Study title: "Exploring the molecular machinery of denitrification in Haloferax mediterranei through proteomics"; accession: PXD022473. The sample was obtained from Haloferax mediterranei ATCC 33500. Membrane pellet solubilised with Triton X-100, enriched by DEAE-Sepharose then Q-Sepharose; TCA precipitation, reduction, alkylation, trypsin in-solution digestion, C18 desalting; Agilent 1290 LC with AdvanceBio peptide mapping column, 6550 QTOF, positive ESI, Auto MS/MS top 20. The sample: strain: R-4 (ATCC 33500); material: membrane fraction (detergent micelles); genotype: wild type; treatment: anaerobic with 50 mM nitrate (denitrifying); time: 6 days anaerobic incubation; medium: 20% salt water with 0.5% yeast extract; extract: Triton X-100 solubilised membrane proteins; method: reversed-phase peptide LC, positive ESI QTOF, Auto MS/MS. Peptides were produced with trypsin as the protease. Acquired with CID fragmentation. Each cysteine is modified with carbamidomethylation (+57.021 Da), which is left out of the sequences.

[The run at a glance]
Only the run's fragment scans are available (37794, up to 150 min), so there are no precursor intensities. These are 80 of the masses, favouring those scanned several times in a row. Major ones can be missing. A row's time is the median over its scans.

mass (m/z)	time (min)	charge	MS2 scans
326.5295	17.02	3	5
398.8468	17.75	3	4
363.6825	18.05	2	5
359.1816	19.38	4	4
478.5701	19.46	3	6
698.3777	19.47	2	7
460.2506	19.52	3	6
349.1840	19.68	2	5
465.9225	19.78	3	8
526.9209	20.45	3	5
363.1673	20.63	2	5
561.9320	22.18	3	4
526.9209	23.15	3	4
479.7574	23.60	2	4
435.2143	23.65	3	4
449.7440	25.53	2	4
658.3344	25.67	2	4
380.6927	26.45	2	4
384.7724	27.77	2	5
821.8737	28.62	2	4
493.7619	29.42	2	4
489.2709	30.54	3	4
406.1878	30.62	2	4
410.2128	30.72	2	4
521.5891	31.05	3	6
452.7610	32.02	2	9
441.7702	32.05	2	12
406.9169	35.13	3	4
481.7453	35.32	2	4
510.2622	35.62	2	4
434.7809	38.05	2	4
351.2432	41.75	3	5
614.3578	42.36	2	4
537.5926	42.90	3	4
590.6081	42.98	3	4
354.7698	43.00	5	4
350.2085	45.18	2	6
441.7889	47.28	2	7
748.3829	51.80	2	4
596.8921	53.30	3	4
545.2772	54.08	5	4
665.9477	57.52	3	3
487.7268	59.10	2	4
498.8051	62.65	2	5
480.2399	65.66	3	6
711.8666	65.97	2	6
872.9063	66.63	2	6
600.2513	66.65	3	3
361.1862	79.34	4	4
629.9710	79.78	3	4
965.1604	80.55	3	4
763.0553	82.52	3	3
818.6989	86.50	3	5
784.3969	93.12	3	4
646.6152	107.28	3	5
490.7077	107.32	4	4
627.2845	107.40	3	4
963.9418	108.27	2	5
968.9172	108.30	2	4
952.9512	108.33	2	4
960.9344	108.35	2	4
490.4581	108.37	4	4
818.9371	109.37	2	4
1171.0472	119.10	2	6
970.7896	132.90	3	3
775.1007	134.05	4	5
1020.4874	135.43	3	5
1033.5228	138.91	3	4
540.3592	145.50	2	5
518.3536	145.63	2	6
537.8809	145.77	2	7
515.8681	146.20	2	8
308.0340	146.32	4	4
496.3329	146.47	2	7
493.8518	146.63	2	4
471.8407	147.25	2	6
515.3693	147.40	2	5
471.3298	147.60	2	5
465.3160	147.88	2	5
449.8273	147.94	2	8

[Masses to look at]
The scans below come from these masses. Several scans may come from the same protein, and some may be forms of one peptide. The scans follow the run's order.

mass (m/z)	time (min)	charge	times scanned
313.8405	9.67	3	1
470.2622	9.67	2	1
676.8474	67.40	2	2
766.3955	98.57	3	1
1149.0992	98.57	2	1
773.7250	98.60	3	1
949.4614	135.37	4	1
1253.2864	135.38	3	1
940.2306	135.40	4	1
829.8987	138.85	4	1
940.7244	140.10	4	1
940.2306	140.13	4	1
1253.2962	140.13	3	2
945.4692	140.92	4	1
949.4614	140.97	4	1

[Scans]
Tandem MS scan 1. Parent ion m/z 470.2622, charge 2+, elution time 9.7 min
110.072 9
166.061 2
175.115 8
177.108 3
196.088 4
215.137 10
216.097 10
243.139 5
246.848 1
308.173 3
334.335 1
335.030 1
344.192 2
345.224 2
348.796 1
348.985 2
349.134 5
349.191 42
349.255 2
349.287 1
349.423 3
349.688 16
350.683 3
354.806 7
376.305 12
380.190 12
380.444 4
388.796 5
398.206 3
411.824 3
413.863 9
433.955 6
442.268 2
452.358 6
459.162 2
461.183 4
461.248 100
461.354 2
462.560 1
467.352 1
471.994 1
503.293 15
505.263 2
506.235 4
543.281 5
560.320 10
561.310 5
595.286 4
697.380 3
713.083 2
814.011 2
Fragment ions: y3+ at 345.224; y5+ at 503.293; y6+ at 560.320; y7+ at 697.380; y7++ at 349.191; b3+ at 380.190; b6+ at 595.286; y6-NH3+ at 543.281; b5-H2O+ at 506.235; a2+ at 215.137; parent-H2O++ at 461.248; internal-GSA at 216.097; internal-LHG at 308.173; Imm-H at 110.072
Ranking:
1. ELHGSAAVR | 0.80
2. other | 0.20
Protein: Large ribosomal subunit protein uL10 (rplJ, I3R884), if the peptide is right

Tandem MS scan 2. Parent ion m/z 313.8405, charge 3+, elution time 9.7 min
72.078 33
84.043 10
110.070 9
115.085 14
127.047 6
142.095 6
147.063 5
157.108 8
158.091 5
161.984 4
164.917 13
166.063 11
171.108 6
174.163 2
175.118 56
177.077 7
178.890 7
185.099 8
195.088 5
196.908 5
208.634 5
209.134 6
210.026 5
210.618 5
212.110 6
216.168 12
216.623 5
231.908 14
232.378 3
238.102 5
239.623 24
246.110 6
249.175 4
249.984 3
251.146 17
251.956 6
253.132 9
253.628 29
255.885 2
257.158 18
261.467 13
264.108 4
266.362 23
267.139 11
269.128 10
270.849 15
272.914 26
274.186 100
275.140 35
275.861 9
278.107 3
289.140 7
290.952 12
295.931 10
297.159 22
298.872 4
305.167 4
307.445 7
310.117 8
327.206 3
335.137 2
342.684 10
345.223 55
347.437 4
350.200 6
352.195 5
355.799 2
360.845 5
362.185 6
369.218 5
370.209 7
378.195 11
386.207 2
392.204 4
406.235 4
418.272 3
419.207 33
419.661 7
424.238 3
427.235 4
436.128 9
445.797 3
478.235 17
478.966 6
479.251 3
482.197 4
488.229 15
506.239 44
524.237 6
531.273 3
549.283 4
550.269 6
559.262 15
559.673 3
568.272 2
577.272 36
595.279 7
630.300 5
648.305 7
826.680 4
Fragment ions: y1+ at 175.118; y2+ at 274.186; y3+ at 345.223; y4++ at 208.634; b5+ at 524.237; b6+ at 595.279; y1-H2O+ at 157.108; y1-NH3+ at 158.091; y2-NH3+ at 257.158; b5-H2O+ at 506.239; b6-H2O+ at 577.272; b6-H2O++ at 289.140; b7-H2O+ at 648.305; a3+ at 352.195; Imm-E-H2O at 84.043; Imm-H at 110.070
Ranking:
1. ELHGSAAVR | 0.95
Protein: Large ribosomal subunit protein uL10 (rplJ, I3R884)

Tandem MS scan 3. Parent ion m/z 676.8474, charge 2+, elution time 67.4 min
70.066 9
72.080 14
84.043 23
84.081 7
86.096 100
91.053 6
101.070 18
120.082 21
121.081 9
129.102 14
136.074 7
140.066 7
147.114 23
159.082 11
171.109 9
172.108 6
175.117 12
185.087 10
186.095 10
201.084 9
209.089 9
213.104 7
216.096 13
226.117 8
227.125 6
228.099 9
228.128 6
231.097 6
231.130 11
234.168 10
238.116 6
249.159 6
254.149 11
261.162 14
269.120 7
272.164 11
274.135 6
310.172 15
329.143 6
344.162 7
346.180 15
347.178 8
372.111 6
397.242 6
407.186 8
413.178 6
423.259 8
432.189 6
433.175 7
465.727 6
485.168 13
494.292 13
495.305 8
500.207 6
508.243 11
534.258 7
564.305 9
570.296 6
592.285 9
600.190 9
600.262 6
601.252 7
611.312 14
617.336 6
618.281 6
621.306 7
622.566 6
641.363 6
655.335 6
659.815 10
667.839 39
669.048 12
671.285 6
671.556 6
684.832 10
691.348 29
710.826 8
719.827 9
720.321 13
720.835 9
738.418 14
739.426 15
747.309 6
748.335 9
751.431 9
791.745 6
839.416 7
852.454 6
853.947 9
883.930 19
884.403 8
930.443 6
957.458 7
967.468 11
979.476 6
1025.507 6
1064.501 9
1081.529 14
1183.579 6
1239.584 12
Fragment ions: y1+ at 147.114; y2+ at 310.172; y3+ at 423.259; y4+ at 494.292; y5+ at 641.363; y6+ at 738.418; y7+ at 852.454; y9+ at 1081.529; y11+ at 1239.584; b3+ at 272.164; b9+ at 930.443; y1-H2O+ at 129.102; y9-NH3+ at 1064.501; b3-H2O+ at 254.149; b10-H2O+ at 1025.507; parent-H2O++ at 667.839; Imm-P at 70.066; Imm-K-NH3 at 84.081; Imm-L/I at 86.096; Imm-F at 120.082; Imm-Y at 136.074
Ranking:
1. IGTNDNPFALYK | 0.99
Protein: Large ribosomal subunit protein uL10 (rplJ, I3R884)

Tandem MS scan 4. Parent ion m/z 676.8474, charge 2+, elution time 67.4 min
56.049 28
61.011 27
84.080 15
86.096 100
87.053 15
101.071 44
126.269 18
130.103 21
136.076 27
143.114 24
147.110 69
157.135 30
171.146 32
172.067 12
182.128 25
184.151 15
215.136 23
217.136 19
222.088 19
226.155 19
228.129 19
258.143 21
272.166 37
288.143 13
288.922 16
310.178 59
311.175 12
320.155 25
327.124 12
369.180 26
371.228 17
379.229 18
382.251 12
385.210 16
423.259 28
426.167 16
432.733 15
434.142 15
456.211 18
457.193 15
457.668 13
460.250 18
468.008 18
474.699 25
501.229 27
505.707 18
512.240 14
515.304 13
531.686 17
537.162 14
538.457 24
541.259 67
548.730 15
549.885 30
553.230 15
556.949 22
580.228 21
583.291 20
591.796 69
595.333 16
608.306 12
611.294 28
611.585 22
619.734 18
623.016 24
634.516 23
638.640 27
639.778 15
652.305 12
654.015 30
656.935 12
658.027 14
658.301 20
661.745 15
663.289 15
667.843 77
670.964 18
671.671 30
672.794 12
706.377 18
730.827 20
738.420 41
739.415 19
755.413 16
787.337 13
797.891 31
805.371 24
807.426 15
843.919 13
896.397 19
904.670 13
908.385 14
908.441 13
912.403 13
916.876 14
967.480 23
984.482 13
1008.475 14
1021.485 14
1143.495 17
Same precursor as scan 3 and at about the same time. The peaks in common include that scan's b3+, y1+, y2+, y3+ and y6+.
Fragment ions: y1+ at 147.110; y2+ at 310.178; y3+ at 423.259; y6+ at 738.420; y8+ at 967.480; y9++ at 541.259; y10++ at 591.796; b3+ at 272.166; b5+ at 501.229; y10-NH3++ at 583.291; y11-H2O++ at 611.294; b4-NH3+ at 369.180; parent-H2O++ at 667.843; Imm-K-NH3 at 84.080; Imm-L/I at 86.096; Imm-Y at 136.076
Ranking:
1. IGTNDNPFALYK | 0.99
Protein: Large ribosomal subunit protein uL10 (rplJ, I3R884)

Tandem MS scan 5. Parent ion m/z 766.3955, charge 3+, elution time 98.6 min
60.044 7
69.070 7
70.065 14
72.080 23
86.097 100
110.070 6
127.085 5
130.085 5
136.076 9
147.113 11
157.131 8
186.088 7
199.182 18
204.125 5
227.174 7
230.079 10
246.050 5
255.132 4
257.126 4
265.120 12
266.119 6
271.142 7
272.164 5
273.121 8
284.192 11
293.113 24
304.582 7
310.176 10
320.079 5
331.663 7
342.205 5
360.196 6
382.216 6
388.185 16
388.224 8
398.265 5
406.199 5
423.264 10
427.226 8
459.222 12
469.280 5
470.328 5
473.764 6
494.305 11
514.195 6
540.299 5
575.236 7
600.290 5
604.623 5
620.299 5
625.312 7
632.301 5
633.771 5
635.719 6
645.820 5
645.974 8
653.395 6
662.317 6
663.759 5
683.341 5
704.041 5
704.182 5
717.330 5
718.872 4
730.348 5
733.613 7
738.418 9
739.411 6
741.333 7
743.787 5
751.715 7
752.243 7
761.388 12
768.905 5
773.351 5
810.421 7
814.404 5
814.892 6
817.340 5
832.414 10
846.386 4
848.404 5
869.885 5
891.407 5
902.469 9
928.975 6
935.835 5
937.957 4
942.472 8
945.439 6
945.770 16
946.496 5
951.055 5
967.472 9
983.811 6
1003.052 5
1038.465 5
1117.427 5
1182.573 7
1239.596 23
Relative to scan 3, the neutral mass is about 944.48 Da heavier. The peaks in common include that scan's y1+, y2+, y3+, y4+, y6+ and y11+.
Fragment ions: y1+ at 147.113; y2+ at 310.176; y3+ at 423.264; y4+ at 494.305; y6+ at 738.418; y8+ at 967.472; y10+ at 1182.573; y11+ at 1239.596; y11++ at 620.299; y14++ at 768.905; y18++ at 946.496; y19++ at 1003.052; b2+ at 293.113; b3+ at 406.199; b6+ at 662.317; b7+ at 761.388; b8+ at 832.414; y1-NH3+ at 130.085; y17-NH3++ at 902.469; b3-H2O+ at 388.185; b4-H2O+ at 459.222; b8-H2O+ at 814.404; a2+ at 265.120; internal-GQ at 186.088; internal-LI-CO at 199.182; internal-LI at 227.174; internal-ND at 230.079; internal-AGQ at 257.126; internal-GTN at 273.121; Imm-P at 70.065; Imm-V at 72.080; Imm-L/I at 86.097; Imm-Y at 136.076
Ranking:
1. EYIAGQVALIGTNDNPFALYK | 0.99
Protein: Large ribosomal subunit protein uL10 (rplJ, I3R884)

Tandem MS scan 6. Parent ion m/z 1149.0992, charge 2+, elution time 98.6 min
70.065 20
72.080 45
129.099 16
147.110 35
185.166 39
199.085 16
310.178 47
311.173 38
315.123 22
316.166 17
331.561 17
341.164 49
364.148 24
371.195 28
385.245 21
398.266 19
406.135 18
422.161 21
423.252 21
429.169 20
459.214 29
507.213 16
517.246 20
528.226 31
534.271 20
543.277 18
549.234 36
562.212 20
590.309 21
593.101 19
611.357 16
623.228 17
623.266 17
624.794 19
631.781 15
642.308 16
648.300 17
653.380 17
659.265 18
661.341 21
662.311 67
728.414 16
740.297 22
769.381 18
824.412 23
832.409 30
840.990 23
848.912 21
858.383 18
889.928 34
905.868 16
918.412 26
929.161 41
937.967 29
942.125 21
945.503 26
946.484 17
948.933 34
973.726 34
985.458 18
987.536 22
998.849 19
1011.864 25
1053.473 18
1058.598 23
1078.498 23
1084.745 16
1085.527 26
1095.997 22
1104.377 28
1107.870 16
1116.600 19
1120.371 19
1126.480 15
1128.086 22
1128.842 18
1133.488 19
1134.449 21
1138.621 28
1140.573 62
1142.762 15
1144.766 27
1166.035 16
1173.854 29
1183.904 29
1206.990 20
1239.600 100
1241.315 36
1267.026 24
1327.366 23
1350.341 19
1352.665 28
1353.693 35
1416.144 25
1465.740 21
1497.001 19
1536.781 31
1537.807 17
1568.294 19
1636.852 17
Same neutral mass as scan 5, at another charge and at about the same time. Recurring here: that scan's b6+, b8+, y1+, y2+, y11+ and y18++.
Fragment ions: y1+ at 147.110; y2+ at 310.178; y3+ at 423.252; y11+ at 1239.600; y12+ at 1352.665; y13+ at 1465.740; y14+ at 1536.781; y18++ at 946.484; b6+ at 662.311; b8+ at 832.409; b9+ at 945.503; b10+ at 1058.598; y1-H2O+ at 129.099; y18-NH3++ at 937.967; b4-H2O+ at 459.214; parent-NH3++ at 1140.573; Imm-P at 70.065; Imm-V at 72.080
Ranking:
1. EYIAGQVALIGTNDNPFALYK | 0.90
Protein: Large ribosomal subunit protein uL10 (rplJ, I3R884)

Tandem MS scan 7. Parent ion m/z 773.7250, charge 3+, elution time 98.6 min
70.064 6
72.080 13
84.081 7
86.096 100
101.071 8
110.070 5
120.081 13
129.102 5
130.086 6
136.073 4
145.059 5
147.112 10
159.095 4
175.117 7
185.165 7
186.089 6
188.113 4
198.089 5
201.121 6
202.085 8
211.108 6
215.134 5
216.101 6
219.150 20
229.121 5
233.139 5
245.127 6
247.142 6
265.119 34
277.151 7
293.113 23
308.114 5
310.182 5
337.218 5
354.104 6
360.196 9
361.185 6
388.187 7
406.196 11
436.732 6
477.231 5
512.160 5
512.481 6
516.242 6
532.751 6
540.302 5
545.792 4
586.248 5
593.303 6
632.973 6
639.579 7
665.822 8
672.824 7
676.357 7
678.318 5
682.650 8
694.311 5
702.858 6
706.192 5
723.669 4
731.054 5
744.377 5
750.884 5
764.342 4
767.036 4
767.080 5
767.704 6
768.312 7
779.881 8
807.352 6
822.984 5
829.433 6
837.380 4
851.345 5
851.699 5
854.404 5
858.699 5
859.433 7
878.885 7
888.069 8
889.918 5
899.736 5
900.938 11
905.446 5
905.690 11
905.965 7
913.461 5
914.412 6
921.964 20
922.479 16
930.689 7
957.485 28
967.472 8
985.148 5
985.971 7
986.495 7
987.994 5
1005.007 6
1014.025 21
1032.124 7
Fragment ions: y1+ at 147.112; y2+ at 310.182; y13++ at 744.377; y15++ at 829.433; y17++ at 921.964; y18++ at 957.485; y19++ at 1014.025; y19+++ at 676.357; b2+ at 293.113; b3+ at 406.196; b4+ at 477.231; y1-H2O+ at 129.102; y1-NH3+ at 130.086; y17-NH3++ at 913.461; y19-H2O++ at 1005.007; b3-H2O+ at 388.187; b5-H2O+ at 516.242; a2+ at 265.119; Imm-P at 70.064; Imm-V at 72.080; Imm-K-NH3 at 84.081; Imm-L/I at 86.096; Imm-Q at 101.071; Imm-F at 120.081
Ranking:
1. EYIAGQVALIGTNDNPFALYK plus a sodium ion in place of a proton (+21.982 Da), site not determined | 0.30
2. other | 0.70
Protein: Large ribosomal subunit protein uL10 (rplJ, I3R884), if the peptide is right

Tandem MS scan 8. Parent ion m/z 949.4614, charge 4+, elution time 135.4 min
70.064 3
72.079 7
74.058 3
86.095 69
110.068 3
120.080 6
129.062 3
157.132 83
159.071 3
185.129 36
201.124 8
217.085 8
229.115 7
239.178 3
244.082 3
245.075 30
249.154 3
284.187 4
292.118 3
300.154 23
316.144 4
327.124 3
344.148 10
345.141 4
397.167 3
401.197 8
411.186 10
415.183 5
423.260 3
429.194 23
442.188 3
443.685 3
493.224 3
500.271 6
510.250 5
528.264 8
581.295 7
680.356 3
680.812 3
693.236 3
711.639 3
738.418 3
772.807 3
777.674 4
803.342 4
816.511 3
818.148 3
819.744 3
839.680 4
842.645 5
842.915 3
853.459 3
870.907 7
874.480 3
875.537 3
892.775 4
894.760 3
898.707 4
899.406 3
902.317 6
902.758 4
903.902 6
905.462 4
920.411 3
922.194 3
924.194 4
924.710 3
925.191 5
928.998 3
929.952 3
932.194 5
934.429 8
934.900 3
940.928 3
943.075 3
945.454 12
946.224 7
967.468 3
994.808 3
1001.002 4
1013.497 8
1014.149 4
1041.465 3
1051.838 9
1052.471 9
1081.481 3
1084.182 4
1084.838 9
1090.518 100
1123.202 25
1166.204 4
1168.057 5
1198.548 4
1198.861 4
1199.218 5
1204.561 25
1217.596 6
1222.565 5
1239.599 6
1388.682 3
Fragment ions: y3+ at 423.260; y6+ at 738.418; y11+ at 1239.599; y21++ at 1168.057; y27+++ at 1013.497; y28+++ at 1051.838; b2+ at 185.129; b3+ at 300.154; b4+ at 429.194; b5+ at 528.264; y11-NH3+ at 1222.565; b4-H2O+ at 411.186; b5-H2O+ at 510.250; a2+ at 157.132; a5+ at 500.271; Imm-P at 70.064; Imm-V at 72.079; Imm-L/I at 86.095; Imm-F at 120.080
Ranking:
1. ALDEVNDGFEELKEYIAGQVALIGTNDNPFALYK with a calcium ion in place of two protons (+37.947 Da); the site is not settled | 0.40
2. other | 0.60
Protein: Large ribosomal subunit protein uL10 (rplJ, I3R884), if the peptide is right

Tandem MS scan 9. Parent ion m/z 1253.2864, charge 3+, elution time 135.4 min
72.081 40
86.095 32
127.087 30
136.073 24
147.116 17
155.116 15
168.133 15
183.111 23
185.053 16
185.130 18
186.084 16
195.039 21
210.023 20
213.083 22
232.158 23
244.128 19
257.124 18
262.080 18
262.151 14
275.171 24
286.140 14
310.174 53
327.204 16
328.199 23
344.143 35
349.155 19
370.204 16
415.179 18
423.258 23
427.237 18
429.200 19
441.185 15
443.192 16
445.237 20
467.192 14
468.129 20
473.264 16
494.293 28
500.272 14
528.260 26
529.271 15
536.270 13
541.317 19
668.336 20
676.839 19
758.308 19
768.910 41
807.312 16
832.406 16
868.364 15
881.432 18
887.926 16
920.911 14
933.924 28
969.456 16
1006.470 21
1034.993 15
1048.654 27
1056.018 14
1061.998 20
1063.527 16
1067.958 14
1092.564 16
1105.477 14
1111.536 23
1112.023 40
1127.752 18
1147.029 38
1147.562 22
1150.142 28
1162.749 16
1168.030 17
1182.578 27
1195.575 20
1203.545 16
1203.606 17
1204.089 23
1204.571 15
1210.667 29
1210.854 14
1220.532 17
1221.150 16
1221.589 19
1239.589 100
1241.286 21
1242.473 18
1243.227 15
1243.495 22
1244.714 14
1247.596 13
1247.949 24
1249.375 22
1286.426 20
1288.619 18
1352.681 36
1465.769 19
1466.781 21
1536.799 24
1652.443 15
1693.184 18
Against scan 6, the neutral mass is about 1460.65 Da heavier. Shared peaks include scan 6's y2+, y3+, y11+, y12+, y13+ and y14+.
Fragment ions: y2+ at 310.174; y3+ at 423.258; y4+ at 494.293; y10+ at 1182.578; y11+ at 1239.589; y12+ at 1352.681; y12++ at 676.839; y13+ at 1465.769; y14+ at 1536.799; y14++ at 768.910; b2+ at 185.130; b4+ at 429.200; b5+ at 528.260; b7+ at 758.308; b16++ at 933.924; b17++ at 969.456; b19++ at 1061.998; b20++ at 1111.536; b21++ at 1147.029; b22++ at 1203.606; b24++ at 1288.619; y9-H2O+ at 1063.527; y11-H2O+ at 1221.589; y12-NH3++ at 668.336; a5+ at 500.272; parent-NH3+++ at 1247.596; internal-AGQ at 257.124; internal-DEV at 344.143; internal-IAGQ at 370.204; Imm-V at 72.081; Imm-L/I at 86.095; Imm-Y at 136.073; y13+ isotope at 1466.781
Ranking:
1. ALDEVN[Deamidated]DGFEELKEYIAGQVALIGTNDNPFALYK | 0.80
2. other | 0.20
Protein: Large ribosomal subunit protein uL10 (rplJ, I3R884), if the peptide is right

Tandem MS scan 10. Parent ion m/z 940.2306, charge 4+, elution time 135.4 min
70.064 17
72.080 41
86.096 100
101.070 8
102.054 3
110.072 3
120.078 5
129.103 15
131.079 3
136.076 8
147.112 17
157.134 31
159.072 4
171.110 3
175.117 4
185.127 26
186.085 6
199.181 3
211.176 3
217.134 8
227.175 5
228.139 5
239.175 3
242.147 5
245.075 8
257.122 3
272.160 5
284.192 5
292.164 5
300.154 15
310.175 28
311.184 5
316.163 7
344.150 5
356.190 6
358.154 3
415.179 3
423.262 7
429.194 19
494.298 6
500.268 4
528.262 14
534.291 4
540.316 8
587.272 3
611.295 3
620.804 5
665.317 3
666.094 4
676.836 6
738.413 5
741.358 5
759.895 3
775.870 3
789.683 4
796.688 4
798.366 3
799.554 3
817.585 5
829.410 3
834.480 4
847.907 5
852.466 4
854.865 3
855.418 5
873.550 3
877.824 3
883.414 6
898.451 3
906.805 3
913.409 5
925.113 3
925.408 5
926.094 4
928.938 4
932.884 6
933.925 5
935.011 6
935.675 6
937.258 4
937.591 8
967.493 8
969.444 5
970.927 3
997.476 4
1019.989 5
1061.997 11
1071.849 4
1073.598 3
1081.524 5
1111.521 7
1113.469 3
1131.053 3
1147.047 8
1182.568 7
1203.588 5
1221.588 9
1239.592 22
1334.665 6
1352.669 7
Relative to scan 6, this peptide measures about 1460.71 Da heavier. Recurring here: that scan's y1+, y2+, y3+, y11+ and y12+.
Fragment ions: y1+ at 147.112; y2+ at 310.175; y3+ at 423.262; y4+ at 494.298; y6+ at 738.413; y7+ at 852.466; y8+ at 967.493; y9+ at 1081.524; y10+ at 1182.568; y11+ at 1239.592; y12+ at 1352.669; y12++ at 676.836; b2+ at 185.127; b3+ at 300.154; b4+ at 429.194; b5+ at 528.262; b16++ at 933.925; b17++ at 969.444; b19++ at 1061.997; b20++ at 1111.521; b21++ at 1147.047; b22++ at 1203.588; y1-H2O+ at 129.103; y2-H2O+ at 292.164; y11-H2O+ at 1221.588; y11-H2O++ at 611.295; y12-H2O+ at 1334.665; y14-H2O++ at 759.895; b16-NH3++ at 925.408; a2+ at 157.134; a3+ at 272.160; a5+ at 500.268; internal-VA at 171.110; internal-GQ at 186.085; internal-LI at 227.175; internal-IAG at 242.147; internal-DE at 245.075; internal-AGQ at 257.122; internal-PFA at 316.163; internal-AGQV at 356.190; internal-LKEY at 534.291; Imm-P at 70.064; Imm-V at 72.080; Imm-L/I at 86.096; Imm-Q at 101.070; Imm-E at 102.054; Imm-F at 120.078; Imm-Y at 136.076
Ranking:
1. ALDEVN[Deamidated]DGFEELKEYIAGQVALIGTNDNPFALYK | 0.70
2. other | 0.30
Protein: Large ribosomal subunit protein uL10 (rplJ, I3R884), if the peptide is right

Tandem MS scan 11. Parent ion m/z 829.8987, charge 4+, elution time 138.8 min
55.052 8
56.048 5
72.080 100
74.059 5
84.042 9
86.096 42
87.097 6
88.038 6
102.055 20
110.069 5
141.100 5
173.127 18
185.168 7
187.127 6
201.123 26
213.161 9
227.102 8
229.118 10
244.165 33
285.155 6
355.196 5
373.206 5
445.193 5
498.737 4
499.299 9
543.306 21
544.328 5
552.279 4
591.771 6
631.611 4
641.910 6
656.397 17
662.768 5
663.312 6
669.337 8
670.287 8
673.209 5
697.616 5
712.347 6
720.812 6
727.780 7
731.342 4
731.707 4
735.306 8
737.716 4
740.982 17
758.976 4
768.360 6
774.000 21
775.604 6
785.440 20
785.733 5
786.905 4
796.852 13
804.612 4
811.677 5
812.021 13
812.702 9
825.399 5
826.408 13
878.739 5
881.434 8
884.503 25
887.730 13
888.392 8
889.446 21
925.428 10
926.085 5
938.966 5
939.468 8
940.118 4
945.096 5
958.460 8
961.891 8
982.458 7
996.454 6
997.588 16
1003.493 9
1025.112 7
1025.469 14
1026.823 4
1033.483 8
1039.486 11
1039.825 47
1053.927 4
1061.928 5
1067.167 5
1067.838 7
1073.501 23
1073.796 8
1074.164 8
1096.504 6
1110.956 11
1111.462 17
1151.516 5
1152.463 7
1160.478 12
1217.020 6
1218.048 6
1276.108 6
Fragment ions: y1++ at 74.059; y2+ at 244.165; y3+ at 373.206; y5+ at 543.306; y6+ at 656.397; y7+ at 785.440; y8+ at 884.503; y9+ at 997.588; y9++ at 499.299; y16++ at 889.446; y17++ at 938.966; y18++ at 1003.493; y28+++ at 1039.486; b2+ at 201.123; b4+ at 445.193; b7+ at 768.360; b8+ at 881.434; b9+ at 996.454; b9++ at 498.737; b11++ at 591.771; b13++ at 720.812; b17++ at 961.891; b19++ at 1053.927; b20++ at 1110.956; b21++ at 1160.478; b22++ at 1217.020; y3-H2O+ at 355.196; a2+ at 173.127; parent-H2O++++ at 825.399; internal-EP at 227.102; internal-LD at 229.118; internal-ANV at 285.155; Imm-V at 72.080; Imm-L/I at 86.096; Imm-D at 88.038; Imm-E at 102.055; Imm-H at 110.069; y17++ isotope at 939.468; b20++ isotope at 1111.462
Ranking:
1. VTEDSHVLDEGEEVSEELANVLVELGIEPK with a calcium ion in place of two protons (+37.947 Da) (unlocalised) | 0.90
Protein: Large ribosomal subunit protein uL10 (rplJ, I3R884)

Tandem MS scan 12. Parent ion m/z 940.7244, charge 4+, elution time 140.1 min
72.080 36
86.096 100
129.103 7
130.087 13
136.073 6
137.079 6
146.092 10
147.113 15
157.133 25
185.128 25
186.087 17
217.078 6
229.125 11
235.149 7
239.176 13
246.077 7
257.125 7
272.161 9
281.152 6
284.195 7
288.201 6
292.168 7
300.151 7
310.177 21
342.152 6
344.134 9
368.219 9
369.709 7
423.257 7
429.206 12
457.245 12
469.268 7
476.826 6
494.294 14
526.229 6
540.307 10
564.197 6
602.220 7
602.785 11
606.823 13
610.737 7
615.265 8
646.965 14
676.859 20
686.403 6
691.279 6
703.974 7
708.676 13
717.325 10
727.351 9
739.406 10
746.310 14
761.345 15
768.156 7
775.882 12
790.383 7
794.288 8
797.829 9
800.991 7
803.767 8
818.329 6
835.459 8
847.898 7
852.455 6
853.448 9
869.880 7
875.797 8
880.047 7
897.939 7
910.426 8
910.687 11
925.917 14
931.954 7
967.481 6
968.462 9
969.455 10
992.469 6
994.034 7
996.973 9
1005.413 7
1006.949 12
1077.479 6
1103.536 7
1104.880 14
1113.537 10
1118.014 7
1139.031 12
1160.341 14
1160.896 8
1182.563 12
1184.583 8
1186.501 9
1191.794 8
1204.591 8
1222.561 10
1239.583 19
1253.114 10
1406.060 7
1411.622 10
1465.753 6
Fragment ions: y1+ at 147.113; y2+ at 310.177; y3+ at 423.257; y4+ at 494.294; y6++ at 369.709; y7+ at 852.455; y8+ at 967.481; y10+ at 1182.563; y11+ at 1239.583; y12++ at 676.859; y13+ at 1465.753; b2+ at 185.128; b3+ at 300.151; b4+ at 429.206; b17++ at 969.455; y1-H2O+ at 129.103; y1-NH3+ at 130.087; y11-NH3+ at 1222.561; y19-H2O++ at 994.034; a2+ at 157.133; a3+ at 272.161; internal-AGQ at 257.125; internal-VAL at 284.195; Imm-V at 72.080; Imm-L/I at 86.096; Imm-Y at 136.073
Ranking:
1. ALDEVN[Deamidated]DGFEELKEYIAGQVALIGTNDNPFALYK at M+2 | 0.45
2. ALDEVNDGFEELKEYIAGQVALIGTNDNPFALYK at M+3 | 0.40
3. other | 0.15
Protein: Large ribosomal subunit protein uL10 (rplJ, I3R884)

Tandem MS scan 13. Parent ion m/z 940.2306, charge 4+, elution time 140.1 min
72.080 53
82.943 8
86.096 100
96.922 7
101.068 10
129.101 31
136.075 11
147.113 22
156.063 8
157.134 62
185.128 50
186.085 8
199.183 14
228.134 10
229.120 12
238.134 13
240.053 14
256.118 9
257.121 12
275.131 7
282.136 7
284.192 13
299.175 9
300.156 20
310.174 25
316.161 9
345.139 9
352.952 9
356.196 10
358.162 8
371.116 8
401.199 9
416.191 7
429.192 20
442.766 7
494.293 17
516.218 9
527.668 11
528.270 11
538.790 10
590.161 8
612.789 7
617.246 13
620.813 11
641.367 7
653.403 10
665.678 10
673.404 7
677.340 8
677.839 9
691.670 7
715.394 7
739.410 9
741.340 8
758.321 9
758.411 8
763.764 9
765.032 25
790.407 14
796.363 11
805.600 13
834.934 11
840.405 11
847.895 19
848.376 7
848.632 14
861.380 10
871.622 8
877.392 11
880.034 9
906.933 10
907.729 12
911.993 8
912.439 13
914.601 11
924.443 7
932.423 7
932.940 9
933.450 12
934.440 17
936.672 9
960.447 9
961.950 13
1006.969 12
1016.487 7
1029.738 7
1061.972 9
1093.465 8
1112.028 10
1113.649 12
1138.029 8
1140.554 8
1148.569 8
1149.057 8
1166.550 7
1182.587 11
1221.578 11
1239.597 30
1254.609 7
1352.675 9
Fragment ions: y1+ at 147.113; y2+ at 310.174; y4+ at 494.293; y5+ at 641.367; y10+ at 1182.587; y11+ at 1239.597; y12+ at 1352.675; b2+ at 185.128; b3+ at 300.156; b4+ at 429.192; b5+ at 528.270; b16++ at 933.450; y1-H2O+ at 129.101; y11-H2O+ at 1221.578; b8-H2O+ at 796.363; b16-H2O++ at 924.443; b17-NH3++ at 960.447; b21-NH3++ at 1138.029; a2+ at 157.134; internal-LDE at 358.162; Imm-V at 72.080; Imm-L/I at 86.096; Imm-Y at 136.075
Ranking:
1. ALDEVNDGFEELKEYIAGQVALIGTNDNPFALYK at M+1 | 0.45
2. ALDEVN[Deamidated]DGFEELKEYIAGQVALIGTNDNPFALYK | 0.45
Protein: Large ribosomal subunit protein uL10 (rplJ, I3R884)

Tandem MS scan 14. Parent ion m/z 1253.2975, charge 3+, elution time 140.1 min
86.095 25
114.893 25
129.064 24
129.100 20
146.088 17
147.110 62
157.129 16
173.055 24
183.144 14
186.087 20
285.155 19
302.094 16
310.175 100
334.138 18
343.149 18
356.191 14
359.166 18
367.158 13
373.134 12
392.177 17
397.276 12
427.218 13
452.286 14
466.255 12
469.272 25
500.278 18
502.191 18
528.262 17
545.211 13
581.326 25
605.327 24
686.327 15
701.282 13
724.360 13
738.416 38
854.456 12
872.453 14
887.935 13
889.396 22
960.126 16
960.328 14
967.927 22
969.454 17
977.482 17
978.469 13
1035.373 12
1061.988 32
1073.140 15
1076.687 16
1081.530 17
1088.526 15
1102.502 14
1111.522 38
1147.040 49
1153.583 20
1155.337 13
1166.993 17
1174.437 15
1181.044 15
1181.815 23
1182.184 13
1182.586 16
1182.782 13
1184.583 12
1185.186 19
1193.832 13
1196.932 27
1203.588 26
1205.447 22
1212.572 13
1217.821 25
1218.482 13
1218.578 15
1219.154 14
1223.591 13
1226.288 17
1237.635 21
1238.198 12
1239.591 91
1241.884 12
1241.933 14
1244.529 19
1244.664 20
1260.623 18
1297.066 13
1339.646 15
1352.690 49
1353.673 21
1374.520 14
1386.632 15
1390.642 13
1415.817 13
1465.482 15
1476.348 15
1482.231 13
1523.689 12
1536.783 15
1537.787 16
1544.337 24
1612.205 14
Compared with scan 6, the neutral mass is about 1460.69 Da heavier. The peaks in common include scan 6's y1+, y2+, y11+, y12+ and y14+.
Fragment ions: y1+ at 147.110; y2+ at 310.175; y6+ at 738.416; y9+ at 1081.530; y10+ at 1182.586; y11+ at 1239.591; y12+ at 1352.690; y14+ at 1536.783; b5+ at 528.262; b17++ at 969.454; b19++ at 1061.988; b20++ at 1111.522; b21++ at 1147.040; b22++ at 1203.588; y1-H2O+ at 129.100; b20-H2O++ at 1102.502; internal-GQV at 285.155; internal-GFE at 334.138; internal-AGQV at 356.191; Imm-L/I at 86.095; y14+ isotope at 1537.787
Ranking:
1. ALDEVN[Deamidated]DGFEELKEYIAGQVALIGTNDNPFALYK | 0.75
2. ALDEVNDGFEELKEYIAGQ[Deamidated]VALIGTNDNPFALYK | 0.10
3. other | 0.15
Protein: Large ribosomal subunit protein uL10 (rplJ, I3R884), if the peptide is right

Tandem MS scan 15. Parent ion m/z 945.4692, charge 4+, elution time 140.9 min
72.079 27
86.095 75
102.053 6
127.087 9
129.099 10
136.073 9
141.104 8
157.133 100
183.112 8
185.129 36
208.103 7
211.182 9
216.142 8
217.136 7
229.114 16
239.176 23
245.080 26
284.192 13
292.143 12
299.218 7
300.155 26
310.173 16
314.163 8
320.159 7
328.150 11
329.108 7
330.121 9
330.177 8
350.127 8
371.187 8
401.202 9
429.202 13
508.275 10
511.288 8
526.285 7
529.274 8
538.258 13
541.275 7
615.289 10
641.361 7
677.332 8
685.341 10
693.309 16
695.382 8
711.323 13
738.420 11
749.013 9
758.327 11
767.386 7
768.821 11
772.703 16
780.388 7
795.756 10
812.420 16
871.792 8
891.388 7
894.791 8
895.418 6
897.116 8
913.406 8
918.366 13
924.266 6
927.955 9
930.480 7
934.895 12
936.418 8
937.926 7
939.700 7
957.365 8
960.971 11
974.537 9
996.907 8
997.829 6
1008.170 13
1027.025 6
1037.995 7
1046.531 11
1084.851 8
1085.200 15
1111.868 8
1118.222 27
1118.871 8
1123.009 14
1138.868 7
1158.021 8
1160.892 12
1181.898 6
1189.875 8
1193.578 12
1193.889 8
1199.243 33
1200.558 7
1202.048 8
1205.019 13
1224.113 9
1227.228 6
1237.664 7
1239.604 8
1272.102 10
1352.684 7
Fragment ions: y2+ at 310.173; y5+ at 641.361; y6+ at 738.420; y9++ at 541.275; y11+ at 1239.604; y12+ at 1352.684; y22++ at 1224.113; y24+++ at 897.116; y27+++ at 1008.170; y28+++ at 1046.531; b2+ at 185.129; b3+ at 300.155; b4+ at 429.202; a2+ at 157.133; a4+ at 401.202; Imm-V at 72.079; Imm-L/I at 86.095; Imm-Y at 136.073
Ranking:
1. ALDEVNDGFEELKEYIAGQVALIGTNDNPFALYK with a sodium ion in place of a proton (+21.982 Da); the site is not settled | 0.40
2. other | 0.60
Protein: Large ribosomal subunit protein uL10 (rplJ, I3R884), if the peptide is right

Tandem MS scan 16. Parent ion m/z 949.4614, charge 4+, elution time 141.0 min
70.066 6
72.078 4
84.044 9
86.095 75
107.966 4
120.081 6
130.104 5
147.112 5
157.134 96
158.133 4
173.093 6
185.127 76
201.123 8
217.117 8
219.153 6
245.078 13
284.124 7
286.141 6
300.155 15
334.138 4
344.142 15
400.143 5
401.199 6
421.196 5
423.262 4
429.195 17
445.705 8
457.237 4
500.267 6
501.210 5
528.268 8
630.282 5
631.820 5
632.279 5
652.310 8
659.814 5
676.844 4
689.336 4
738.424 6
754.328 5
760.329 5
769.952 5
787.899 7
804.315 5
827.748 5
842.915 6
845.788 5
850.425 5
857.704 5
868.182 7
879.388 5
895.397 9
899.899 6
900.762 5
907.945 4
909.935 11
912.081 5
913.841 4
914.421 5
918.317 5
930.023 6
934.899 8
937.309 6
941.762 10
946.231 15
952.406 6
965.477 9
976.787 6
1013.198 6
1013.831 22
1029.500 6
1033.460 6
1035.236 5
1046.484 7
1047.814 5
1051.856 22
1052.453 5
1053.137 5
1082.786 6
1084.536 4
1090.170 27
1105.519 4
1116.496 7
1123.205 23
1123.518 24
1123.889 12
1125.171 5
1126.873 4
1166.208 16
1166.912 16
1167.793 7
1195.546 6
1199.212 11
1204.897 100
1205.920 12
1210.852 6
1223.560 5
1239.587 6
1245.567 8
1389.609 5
Fragment ions: none made
Ranking: not identified

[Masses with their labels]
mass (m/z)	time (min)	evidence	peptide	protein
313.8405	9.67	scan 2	ELHGSAAVR	rplJ
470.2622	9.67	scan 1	ELHGSAAVR (uncertain)	rplJ, if the peptide is right
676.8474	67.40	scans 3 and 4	IGTNDNPFALYK	rplJ
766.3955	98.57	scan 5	EYIAGQVALIGTNDNPFALYK	rplJ
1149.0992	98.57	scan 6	EYIAGQVALIGTNDNPFALYK	rplJ
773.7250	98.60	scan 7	EYIAGQVALIGTNDNPFALYK and a sodium ion in place of a proton (+21.982 Da), position not fixed by the fragments (only a guess)	rplJ, if the peptide is right
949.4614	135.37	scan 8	ALDEVNDGFEELKEYIAGQVALIGTNDNPFALYK with a calcium ion in place of two protons (+37.947 Da) (unlocalised) (only a guess)	rplJ, if the peptide is right
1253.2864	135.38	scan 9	ALDEVN[Deamidated]DGFEELKEYIAGQVALIGTNDNPFALYK (uncertain)	rplJ, if the peptide is right
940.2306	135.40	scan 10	ALDEVN[Deamidated]DGFEELKEYIAGQVALIGTNDNPFALYK (uncertain)	rplJ, if the peptide is right
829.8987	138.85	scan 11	VTEDSHVLDEGEEVSEELANVLVELGIEPK, carrying a calcium ion in place of two protons (+37.947 Da) at an undetermined site	rplJ
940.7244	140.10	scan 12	ALDEVN[Deamidated]DGFEELKEYIAGQVALIGTNDNPFALYK at M+2 (uncertain)	rplJ
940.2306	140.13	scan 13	ALDEVNDGFEELKEYIAGQVALIGTNDNPFALYK at M+1 (uncertain)	rplJ
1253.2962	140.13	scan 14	ALDEVN[Deamidated]DGFEELKEYIAGQVALIGTNDNPFALYK (uncertain)	rplJ, if the peptide is right
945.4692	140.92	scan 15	ALDEVNDGFEELKEYIAGQVALIGTNDNPFALYK with a sodium ion in place of a proton (+21.982 Da); the site is not settled (only a guess)	rplJ, if the peptide is right
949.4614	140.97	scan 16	no label	-

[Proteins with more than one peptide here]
- Scans 2, 3, 4, 5, 6, 11, 12 and 13: 5 peptides of Large ribosomal subunit protein uL10 (rplJ, I3R884). These scans cover residues 52-60, 70-103 and 158-187 of its 344 residues. Scans 1, 7, 8, 9, 10, 14 and 15 may belong here too.